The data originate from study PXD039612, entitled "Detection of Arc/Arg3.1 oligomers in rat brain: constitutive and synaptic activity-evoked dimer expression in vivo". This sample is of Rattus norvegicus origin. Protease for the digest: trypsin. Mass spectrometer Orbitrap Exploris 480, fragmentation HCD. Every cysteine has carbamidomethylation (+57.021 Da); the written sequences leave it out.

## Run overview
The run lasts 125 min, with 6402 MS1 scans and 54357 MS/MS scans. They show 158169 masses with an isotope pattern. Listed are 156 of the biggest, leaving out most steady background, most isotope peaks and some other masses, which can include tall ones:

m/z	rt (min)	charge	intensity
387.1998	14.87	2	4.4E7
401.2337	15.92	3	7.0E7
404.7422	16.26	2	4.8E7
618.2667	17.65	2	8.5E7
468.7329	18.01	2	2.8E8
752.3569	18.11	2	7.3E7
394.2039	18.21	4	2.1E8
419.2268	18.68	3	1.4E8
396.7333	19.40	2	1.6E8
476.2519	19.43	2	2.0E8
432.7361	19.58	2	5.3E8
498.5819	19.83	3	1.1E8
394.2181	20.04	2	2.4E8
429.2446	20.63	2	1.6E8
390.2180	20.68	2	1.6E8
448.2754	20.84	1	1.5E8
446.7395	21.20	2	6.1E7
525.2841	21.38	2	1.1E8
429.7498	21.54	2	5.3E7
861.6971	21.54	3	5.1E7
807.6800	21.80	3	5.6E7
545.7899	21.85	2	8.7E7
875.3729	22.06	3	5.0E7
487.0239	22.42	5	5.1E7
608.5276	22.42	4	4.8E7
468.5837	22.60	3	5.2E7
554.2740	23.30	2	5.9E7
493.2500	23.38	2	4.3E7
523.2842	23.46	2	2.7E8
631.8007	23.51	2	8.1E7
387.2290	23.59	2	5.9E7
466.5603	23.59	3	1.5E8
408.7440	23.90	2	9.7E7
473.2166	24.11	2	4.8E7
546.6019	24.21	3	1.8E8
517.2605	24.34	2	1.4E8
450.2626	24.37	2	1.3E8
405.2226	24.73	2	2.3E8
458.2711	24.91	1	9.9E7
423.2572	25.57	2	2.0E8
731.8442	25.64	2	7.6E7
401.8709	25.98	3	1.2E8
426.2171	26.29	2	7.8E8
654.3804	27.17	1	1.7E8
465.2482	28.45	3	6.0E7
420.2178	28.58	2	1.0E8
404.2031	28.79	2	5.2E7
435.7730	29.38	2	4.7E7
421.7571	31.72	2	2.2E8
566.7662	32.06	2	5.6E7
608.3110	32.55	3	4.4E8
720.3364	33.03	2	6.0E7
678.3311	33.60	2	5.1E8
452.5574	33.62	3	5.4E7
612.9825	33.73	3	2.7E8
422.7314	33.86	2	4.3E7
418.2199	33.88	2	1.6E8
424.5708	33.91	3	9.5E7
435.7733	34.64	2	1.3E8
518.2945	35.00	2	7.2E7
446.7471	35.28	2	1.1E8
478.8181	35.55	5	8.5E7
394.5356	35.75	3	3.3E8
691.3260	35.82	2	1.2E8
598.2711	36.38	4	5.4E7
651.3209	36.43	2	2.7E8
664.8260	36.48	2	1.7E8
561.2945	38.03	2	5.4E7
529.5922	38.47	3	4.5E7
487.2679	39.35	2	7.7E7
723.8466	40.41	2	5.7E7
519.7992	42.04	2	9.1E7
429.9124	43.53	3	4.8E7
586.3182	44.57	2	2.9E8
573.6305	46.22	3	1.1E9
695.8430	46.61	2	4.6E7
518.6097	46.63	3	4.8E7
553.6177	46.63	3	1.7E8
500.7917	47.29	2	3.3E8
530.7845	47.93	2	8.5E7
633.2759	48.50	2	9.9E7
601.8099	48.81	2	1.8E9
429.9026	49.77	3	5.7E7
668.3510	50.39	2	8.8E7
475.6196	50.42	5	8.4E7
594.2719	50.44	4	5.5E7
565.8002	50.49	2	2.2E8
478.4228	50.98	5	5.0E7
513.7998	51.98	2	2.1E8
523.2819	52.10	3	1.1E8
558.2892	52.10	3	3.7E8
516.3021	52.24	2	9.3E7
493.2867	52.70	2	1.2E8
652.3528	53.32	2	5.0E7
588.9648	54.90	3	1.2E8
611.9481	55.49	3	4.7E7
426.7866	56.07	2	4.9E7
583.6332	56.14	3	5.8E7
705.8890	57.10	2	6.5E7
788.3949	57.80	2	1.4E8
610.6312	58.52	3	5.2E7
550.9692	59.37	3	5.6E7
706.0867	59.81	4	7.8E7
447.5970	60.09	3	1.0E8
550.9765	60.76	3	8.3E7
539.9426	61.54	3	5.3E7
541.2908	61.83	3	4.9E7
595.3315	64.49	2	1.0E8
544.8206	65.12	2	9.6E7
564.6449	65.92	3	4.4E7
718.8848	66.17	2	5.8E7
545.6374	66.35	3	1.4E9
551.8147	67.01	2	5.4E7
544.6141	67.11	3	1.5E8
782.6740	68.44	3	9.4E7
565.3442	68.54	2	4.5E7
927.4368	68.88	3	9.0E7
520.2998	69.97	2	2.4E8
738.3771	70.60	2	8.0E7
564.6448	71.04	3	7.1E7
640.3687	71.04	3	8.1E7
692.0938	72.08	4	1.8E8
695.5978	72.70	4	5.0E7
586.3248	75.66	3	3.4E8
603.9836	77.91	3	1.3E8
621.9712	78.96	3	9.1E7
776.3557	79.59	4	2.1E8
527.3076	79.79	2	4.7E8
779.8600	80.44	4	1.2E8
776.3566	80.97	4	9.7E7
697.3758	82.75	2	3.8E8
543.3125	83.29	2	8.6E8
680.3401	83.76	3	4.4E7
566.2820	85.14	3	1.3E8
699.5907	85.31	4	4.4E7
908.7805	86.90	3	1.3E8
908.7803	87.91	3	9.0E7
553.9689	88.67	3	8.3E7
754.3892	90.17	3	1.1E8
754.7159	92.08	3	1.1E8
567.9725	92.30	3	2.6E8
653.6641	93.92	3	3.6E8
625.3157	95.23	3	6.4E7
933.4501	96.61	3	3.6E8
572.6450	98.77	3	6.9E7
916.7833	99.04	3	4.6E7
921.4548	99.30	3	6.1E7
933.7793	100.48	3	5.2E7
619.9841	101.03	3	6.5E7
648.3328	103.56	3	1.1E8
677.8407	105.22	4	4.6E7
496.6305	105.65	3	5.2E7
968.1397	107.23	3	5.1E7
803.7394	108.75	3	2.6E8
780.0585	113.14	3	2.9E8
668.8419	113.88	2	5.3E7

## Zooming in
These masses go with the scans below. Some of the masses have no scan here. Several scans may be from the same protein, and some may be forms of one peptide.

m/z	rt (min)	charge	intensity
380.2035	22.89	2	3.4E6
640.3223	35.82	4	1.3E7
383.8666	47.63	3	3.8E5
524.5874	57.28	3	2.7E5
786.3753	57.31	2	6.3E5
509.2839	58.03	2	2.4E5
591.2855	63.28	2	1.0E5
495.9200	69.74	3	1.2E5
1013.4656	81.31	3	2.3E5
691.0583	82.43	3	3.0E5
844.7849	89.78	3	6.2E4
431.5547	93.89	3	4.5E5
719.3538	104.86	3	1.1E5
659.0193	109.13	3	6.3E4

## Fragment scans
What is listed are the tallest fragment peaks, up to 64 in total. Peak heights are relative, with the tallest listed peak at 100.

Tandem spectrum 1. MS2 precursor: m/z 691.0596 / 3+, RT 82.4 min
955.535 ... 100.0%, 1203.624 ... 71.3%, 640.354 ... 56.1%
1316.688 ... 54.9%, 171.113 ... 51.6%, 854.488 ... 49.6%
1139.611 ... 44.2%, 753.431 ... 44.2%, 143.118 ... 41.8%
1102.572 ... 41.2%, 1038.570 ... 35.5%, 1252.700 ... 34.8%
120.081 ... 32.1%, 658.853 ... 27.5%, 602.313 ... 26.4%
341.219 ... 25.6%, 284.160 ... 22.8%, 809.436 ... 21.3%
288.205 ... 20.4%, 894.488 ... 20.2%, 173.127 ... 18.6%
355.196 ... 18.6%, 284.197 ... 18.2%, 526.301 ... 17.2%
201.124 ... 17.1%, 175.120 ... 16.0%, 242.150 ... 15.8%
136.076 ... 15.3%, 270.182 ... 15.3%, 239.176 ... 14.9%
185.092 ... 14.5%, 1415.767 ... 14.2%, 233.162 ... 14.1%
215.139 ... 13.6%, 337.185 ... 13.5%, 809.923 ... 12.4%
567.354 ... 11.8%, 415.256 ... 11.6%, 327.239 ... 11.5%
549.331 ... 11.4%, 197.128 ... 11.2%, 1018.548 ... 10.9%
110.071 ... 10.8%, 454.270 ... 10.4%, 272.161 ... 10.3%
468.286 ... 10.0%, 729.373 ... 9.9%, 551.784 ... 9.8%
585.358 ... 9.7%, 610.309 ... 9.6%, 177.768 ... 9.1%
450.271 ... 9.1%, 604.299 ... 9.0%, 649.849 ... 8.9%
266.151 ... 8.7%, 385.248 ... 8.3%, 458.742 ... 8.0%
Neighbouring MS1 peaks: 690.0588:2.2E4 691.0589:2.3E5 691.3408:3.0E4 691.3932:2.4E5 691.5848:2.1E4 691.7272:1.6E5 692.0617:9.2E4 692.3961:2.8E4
Candidate sequences:
  VALGITTVLTM(ox)TTINTHLR - near certain
Assignments: 110.071 H immonium | 143.118 a2 | 171.113 b2 | 173.127 internal-TV-28 | 175.120 y1 | 197.128 internal-IT-18 | 201.124 internal-TV | 215.139 internal-IT | 242.150 internal-ALG | 272.161 internal-GIT | 284.197 b3 | 288.205 y2 | 341.219 b4 | 385.248 internal-LGIT | 415.256 internal-ITTV | 551.784 y9(2+) | 602.313 y10(2+) | 640.354 y5 | 649.849 y11-18(2+) | 658.853 y11(2+) | 753.431 y6 | 809.436 y14(2+) | 854.488 y7 | 894.488 y16(2+) | 955.535 y8 | 1038.570 y9-64 | 1102.572 y9 | 1139.611 y10-64 | 1203.624 y10 | 1252.700 y11-64 | 1316.688 y11 | 1415.767 y12

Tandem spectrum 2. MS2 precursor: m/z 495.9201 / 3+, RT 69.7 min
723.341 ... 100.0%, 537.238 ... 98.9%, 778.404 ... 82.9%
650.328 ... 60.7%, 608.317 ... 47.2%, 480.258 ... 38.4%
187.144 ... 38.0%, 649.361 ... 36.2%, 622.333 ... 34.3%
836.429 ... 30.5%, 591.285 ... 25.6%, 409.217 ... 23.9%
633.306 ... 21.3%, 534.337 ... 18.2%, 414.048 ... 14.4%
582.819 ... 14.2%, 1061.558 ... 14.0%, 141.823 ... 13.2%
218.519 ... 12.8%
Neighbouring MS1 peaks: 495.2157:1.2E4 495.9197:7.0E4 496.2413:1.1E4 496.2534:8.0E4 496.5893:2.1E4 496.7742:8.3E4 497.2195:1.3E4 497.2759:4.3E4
Candidate sequences:
  HDLNGLIDQAFSR - near certain
Assignments: 409.217 y3 | 480.258 y4 | 537.238 b5 | 591.285 y5-17 | 608.317 y5 | 622.333 a6 | 633.306 b6-17 | 650.328 b6 | 723.341 y6 | 836.429 y7

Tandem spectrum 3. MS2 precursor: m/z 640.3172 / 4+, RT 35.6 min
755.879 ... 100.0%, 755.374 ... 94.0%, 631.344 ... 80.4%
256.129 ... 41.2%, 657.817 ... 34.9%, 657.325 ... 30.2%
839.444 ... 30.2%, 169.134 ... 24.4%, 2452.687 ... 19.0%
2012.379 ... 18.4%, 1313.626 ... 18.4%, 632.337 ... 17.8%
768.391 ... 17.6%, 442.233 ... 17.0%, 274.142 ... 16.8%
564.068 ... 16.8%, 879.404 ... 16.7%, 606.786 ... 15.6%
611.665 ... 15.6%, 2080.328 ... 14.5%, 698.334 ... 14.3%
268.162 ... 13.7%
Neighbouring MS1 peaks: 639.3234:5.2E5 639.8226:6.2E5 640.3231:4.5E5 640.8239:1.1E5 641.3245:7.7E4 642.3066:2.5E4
Candidate sequences:
  SSVVSVTSSSQPVTCNVAHPATNTK - very likely
Assignments: 256.129 b3-18 | 274.142 b3 | 442.233 b5-18 | 606.786 y11(2+) | 631.344 y6 | 657.325 y12(2+) | 698.334 y13-17(2+) | 755.374 y14(2+) | 755.879 y14(2+) iso1 | 768.391 y7 | 839.444 y8 | 1313.626 y12

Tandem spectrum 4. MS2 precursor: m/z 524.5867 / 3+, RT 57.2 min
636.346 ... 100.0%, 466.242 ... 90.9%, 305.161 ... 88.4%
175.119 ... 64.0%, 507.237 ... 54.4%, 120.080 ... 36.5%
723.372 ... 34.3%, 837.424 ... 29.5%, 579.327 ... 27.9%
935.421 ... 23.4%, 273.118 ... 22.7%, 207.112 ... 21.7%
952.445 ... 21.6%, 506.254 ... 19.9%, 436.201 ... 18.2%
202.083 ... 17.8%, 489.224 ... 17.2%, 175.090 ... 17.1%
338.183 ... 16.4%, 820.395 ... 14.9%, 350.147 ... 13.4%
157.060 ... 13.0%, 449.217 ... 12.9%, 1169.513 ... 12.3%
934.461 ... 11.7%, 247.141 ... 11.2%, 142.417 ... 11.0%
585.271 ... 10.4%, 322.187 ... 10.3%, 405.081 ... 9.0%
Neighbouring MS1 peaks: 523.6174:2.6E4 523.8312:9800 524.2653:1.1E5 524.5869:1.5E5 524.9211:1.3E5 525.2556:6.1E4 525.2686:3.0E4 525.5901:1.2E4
Candidate sequences:
  NSAISFDNSGIQYR - near certain
Assignments: 120.080 F immonium | 175.119 y1 | 202.083 b2 | 273.118 b3 | 338.183 y2 | 449.217 y3-17 | 466.242 y3 | 579.327 y4 | 585.271 y10-17(2+) | 636.346 y5 | 723.372 y6 | 820.395 y7-17 | 837.424 y7 | 935.421 y8-17 | 952.445 y8 | 1169.513 y10-17

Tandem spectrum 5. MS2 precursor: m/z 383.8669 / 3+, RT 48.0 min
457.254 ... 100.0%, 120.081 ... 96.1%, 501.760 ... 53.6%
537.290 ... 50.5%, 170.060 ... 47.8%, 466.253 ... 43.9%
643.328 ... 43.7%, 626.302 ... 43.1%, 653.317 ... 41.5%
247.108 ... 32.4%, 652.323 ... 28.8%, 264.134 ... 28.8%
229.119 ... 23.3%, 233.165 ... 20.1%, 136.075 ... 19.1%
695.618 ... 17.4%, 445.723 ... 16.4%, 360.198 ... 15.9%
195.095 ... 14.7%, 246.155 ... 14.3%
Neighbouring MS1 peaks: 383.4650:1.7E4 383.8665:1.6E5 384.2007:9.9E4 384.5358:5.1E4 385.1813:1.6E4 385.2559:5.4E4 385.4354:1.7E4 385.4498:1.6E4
Candidate sequences: none found

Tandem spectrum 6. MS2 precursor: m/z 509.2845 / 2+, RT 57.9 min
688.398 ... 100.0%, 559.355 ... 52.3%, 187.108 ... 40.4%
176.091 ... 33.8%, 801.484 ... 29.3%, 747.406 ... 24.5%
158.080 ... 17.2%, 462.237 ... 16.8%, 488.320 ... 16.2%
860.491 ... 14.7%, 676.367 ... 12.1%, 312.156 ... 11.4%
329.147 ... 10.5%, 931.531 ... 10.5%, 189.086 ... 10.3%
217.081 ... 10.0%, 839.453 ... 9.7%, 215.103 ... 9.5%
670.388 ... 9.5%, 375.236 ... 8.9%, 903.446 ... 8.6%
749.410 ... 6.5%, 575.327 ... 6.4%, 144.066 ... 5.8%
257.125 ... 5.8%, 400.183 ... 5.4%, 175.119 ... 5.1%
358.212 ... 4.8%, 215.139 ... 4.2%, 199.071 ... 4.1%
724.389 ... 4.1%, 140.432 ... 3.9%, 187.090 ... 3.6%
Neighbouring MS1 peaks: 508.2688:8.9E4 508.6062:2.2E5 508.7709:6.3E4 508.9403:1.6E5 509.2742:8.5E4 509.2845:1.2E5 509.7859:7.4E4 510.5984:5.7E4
Candidate sequences:
  DTIEALSLR - near certain
Assignments: 175.119 y1 | 189.086 a2 | 199.071 b2-18 | 215.139 internal-TI | 217.081 b2 | 312.156 b3-18 | 358.212 y3-17 | 375.236 y3 | 488.320 y4 | 559.355 y5 | 670.388 y6-18 | 688.398 y6 | 801.484 y7

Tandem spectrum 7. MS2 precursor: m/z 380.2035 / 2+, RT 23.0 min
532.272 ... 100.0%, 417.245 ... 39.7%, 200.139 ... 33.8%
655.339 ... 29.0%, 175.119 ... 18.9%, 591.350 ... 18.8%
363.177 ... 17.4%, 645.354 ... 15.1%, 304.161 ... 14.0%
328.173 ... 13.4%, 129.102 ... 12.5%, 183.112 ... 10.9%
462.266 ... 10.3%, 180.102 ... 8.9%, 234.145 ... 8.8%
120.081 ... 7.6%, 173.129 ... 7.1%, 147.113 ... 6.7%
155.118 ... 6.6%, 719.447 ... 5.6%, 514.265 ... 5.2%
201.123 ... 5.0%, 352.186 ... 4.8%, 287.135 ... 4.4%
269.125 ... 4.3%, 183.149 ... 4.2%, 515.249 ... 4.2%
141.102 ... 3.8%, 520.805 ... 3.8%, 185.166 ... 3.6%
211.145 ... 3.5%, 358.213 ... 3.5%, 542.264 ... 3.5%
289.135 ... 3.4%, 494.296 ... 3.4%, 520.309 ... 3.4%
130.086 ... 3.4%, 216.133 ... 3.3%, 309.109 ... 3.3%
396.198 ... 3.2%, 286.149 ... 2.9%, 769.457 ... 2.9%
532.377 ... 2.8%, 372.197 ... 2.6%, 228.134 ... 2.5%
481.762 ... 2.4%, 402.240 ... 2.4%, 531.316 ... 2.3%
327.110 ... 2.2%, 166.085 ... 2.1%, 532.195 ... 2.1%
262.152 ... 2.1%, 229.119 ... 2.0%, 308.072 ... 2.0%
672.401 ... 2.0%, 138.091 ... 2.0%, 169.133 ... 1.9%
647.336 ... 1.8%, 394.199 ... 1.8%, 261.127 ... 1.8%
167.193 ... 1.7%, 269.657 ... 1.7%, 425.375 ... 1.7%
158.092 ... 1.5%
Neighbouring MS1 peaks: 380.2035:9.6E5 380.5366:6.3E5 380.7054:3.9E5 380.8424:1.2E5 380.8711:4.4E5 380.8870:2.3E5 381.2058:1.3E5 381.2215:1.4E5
Candidate sequences:
  GGIDIER - toss-up
  GGIDLER - toss-up
These differ only by I and L, which have the same mass.
Assignments, taking the likeliest candidate: 158.092 y1-17 | 175.119 y1 | 200.139 a3 | 201.123 internal-ID-28 | 228.134 b3 | 229.119 internal-ID | 286.149 y2-18 | 287.135 y2-17 | 304.161 y2 | 417.245 y3 | 514.265 y4-18 | 515.249 y4-17 | 532.272 y4 | 645.354 y5
Probably mixed in: TNRPPLSLSR (3+), giving 262.152 y2 | 372.197 b3 | 462.266 y4 | 672.401 y6 | 769.457 y7

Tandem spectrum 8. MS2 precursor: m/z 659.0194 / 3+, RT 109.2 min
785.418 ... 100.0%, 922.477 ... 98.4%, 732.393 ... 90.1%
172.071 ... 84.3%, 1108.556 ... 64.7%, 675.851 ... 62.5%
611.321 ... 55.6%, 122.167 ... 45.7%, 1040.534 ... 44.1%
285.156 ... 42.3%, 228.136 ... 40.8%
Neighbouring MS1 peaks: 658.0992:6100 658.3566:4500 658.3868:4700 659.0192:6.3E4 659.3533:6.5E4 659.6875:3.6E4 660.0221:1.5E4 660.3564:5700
Candidate sequences:
  NGLNILELWHGVTYAFK - near certain
Assignments: 172.071 b2 | 228.136 internal-LN | 285.156 b3 | 611.321 y10(2+) | 675.851 y11(2+) | 732.393 y12(2+) | 785.418 y7 | 922.477 y8 | 1108.556 y9

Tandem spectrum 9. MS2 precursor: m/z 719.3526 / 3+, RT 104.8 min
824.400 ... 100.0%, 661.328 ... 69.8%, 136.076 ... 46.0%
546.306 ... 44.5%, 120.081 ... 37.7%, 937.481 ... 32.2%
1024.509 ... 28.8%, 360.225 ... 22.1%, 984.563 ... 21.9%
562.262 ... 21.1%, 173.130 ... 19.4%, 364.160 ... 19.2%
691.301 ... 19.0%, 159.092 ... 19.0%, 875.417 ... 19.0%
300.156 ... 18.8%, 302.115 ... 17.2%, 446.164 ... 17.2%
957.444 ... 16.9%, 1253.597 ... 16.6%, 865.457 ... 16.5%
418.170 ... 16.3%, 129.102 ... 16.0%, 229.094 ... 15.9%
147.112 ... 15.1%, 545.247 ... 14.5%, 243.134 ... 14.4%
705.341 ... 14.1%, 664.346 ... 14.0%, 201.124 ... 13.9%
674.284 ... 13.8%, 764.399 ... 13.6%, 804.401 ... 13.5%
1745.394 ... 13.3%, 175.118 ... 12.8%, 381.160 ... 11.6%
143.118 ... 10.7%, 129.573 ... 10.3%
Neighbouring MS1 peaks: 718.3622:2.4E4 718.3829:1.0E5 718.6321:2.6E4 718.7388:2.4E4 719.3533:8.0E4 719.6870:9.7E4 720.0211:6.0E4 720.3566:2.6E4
Candidate sequences:
  GGNYAVELVNDSLYDWNVK - very likely
Assignments: 129.102 y1-18 | 136.076 Y immonium | 147.112 y1 | 159.092 W immonium | 173.130 internal-SL-28 | 201.124 internal-SL | 229.094 b3 | 243.134 internal-EL | 300.156 internal-AVE | 302.115 internal-DW | 360.225 y3 | 446.164 b5-17 | 546.306 y4 | 562.262 b6 | 661.328 y5 | 674.284 b7-17 | 691.301 b7 | 804.401 b8 | 824.400 y6 | 937.481 y7 | 1024.509 y8 | 1253.597 y10

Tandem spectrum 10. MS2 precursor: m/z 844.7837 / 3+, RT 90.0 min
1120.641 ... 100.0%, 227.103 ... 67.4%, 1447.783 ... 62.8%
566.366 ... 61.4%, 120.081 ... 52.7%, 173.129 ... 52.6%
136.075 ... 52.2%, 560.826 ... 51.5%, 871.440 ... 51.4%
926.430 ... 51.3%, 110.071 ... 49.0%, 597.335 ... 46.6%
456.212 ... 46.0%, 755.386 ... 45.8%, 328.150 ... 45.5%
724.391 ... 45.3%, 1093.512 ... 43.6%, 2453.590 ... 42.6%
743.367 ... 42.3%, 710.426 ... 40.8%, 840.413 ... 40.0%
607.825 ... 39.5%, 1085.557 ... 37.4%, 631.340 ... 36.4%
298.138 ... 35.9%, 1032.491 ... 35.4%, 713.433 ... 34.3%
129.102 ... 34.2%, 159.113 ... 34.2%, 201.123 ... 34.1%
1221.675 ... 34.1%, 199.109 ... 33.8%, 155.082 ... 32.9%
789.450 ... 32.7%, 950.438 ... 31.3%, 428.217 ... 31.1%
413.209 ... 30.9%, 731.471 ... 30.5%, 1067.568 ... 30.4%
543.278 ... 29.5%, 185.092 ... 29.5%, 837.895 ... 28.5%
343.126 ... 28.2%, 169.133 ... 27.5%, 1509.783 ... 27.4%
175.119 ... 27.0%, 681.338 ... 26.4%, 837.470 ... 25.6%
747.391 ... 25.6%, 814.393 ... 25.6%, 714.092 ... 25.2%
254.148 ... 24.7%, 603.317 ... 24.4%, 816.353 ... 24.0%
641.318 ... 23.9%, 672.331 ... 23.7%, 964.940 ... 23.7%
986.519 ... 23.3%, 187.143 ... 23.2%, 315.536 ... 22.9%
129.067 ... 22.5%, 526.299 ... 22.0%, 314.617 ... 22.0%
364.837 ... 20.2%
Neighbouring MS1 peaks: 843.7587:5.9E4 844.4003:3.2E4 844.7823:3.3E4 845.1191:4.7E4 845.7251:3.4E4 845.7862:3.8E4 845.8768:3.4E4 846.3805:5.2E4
Candidate sequences:
  FPEAVQAAGLTPETPAEILALEHK - near certain
Assignments: 110.071 H immonium | 120.081 F immonium | 129.102 y1-18 | 298.138 internal-PEA | 328.150 internal-TPE | 413.209 y3 | 428.217 internal-EAVQ | 526.299 y4 | 560.826 y10(2+) | 597.335 y5 | 672.331 b6 | 710.426 y6 | 724.391 y13(2+) | 743.367 b7 | 814.393 b8 | 871.440 b9 | 986.519 y19-17(2+) | 1067.568 b11-18 | 1085.557 b11 | 1120.641 y10 | 1221.675 y11 | 1447.783 y13 | 1509.783 b15

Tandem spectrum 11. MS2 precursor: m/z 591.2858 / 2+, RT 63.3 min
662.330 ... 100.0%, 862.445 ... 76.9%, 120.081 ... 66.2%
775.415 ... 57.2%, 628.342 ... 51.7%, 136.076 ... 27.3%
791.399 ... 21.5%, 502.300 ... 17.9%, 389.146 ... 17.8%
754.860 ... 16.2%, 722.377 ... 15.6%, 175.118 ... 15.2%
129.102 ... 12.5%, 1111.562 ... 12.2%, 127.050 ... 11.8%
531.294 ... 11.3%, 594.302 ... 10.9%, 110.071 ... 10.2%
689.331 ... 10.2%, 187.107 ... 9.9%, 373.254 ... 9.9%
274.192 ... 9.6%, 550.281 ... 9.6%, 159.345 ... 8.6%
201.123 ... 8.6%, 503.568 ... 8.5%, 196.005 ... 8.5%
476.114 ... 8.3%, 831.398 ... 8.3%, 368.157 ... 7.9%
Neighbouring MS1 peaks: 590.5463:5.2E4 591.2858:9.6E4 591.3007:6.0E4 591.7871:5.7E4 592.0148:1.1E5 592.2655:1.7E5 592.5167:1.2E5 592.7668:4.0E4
Candidate sequences:
  GDFSLCEVVR - near certain
Assignments: 120.081 F immonium | 175.118 y1 | 201.123 internal-SL | 274.192 y2 | 373.254 y3 | 389.146 b4-18 | 502.300 y4 | 662.330 y5 | 775.415 y6 | 862.445 y7

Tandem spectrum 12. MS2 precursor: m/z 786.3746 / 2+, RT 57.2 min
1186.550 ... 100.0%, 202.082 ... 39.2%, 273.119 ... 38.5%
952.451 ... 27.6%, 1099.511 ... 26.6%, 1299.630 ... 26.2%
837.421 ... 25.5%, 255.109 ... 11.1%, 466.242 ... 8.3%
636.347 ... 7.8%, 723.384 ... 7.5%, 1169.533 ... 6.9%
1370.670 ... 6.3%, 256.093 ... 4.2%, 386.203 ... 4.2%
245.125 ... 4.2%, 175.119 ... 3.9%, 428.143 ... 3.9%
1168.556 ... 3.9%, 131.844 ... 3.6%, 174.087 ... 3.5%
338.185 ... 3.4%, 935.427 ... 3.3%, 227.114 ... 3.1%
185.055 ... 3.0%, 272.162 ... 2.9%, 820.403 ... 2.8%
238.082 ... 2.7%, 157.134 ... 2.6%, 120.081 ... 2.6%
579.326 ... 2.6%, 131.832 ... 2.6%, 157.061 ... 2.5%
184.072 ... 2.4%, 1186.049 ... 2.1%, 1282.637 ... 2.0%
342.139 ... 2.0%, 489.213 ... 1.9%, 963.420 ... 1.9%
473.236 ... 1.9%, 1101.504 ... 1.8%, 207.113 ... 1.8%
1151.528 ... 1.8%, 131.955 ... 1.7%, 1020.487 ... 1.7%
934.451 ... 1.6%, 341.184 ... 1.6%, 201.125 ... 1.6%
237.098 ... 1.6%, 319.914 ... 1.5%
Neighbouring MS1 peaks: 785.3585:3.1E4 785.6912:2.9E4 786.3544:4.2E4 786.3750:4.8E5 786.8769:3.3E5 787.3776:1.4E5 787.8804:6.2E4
The same neutral mass as scan 4, in a different charge state and at about the same time. Recurring here: scan 4's y1, y2, y3, y4, y5, y6, y7 and y8.
Candidate sequences:
  NSAISFDNSGIQYR - near certain
Assignments: 120.081 F immonium | 174.087 a2 | 175.119 y1 | 184.072 b2-18 | 185.055 b2-17 | 201.125 internal-IS | 202.082 b2 | 245.125 a3 | 255.109 b3-18 | 256.093 b3-17 | 272.162 internal-SAI | 273.119 b3 | 338.185 y2 | 386.203 b4 | 466.242 y3 | 473.236 b5 | 579.326 y4 | 636.347 y5 | 723.384 y6 | 820.403 y7-17 | 837.421 y7 | 935.427 y8-17 | 952.451 y8 | 1099.511 y9 | 1169.533 y10-17 | 1186.550 y10 | 1299.630 y11 | 1370.670 y12

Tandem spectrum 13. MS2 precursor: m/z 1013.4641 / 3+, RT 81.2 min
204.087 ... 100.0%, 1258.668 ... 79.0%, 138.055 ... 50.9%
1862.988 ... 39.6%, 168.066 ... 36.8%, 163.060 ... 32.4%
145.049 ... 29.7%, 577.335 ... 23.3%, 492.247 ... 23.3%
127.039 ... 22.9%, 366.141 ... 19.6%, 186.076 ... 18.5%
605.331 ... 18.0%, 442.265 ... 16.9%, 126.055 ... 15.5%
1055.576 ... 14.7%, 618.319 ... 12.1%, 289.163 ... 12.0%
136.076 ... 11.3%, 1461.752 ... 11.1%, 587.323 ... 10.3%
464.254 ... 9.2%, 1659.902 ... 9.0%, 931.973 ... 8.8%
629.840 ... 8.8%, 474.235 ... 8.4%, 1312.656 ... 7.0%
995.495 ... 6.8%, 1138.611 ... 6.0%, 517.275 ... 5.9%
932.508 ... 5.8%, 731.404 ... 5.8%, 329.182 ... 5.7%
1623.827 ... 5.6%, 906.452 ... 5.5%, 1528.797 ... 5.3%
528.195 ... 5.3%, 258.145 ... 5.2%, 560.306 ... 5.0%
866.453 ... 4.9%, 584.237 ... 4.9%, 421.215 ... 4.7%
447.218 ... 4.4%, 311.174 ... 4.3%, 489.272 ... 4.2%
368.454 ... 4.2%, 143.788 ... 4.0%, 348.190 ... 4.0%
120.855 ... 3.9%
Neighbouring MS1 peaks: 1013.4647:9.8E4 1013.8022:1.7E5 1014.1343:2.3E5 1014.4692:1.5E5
Candidate sequences:
  LAYSGIPLN(HexNAc2Hex6)LTLDNR - very likely
Assignments: 136.076 Y immonium | 138.055 HexNAc fragment | 168.066 HexNAc-2H2O | 186.076 HexNAc-H2O | 204.087 HexNAc | 258.145 internal-SGI | 289.163 y2 | 311.174 internal-NLT-18 | 329.182 internal-NLT | 348.190 b3 | 366.141 HexHexNAc | 442.265 internal-LNLT | 464.254 a5 | 474.235 b5-18 | 492.247 b5 | 517.275 y4 | 528.195 Hex2HexNAc | 577.335 a6 | 587.323 b6-18 | 605.331 b6 | 618.319 y5 | 731.404 y6 | 1055.576 y9 | 1528.797 y14-18 | 1659.902 Y0 | 1862.988 Y1

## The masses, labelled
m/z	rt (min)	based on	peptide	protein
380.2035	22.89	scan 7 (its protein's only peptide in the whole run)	GGIDIER (I or L uncertain)	Haspin (rests on one peptide)
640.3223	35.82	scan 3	SSVVSVTSSSQPVTCNVAHPATNTK	-
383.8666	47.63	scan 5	not assigned	-
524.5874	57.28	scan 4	NSAISFDNSGIQYR	Gabrb3
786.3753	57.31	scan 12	NSAISFDNSGIQYR	Gabrb3
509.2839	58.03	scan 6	DTIEALSLR	Thnsl2
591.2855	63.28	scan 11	GDFSLCEVVR	Thnsl2
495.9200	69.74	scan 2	HDLNGLIDQAFSR	Thnsl2
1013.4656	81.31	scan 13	LAYSGIPLN(HexNAc2Hex6)LTLDNR	Gabrb3
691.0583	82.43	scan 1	VALGITTVLTM(ox)TTINTHLR	Gabrb3 (or a close relative)
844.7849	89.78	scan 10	FPEAVQAAGLTPETPAEILALEHK	Thnsl2
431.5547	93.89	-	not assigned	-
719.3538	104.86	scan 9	GGNYAVELVNDSLYDWNVK	Ube2q1
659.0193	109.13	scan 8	NGLNILELWHGVTYAFK	Thnsl2

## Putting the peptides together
- Scans 1, 4, 12 and 13: 3 peptides of Gamma-aminobutyric acid receptor subunit beta-3 (Gabrb3, P63079). These scans cover residues 97-111, 276-294 and 390-403 of its 473 residues. 1 of the peptides could also come from a close relative.
- Scans 2, 6, 8, 10 and 11: 5 peptides of Threonine synthase-like 2 (Thnsl2, Q5M7T9). These scans cover residues 71-83, 97-113, 298-307, 425-448 and 467-475 of its 485 residues.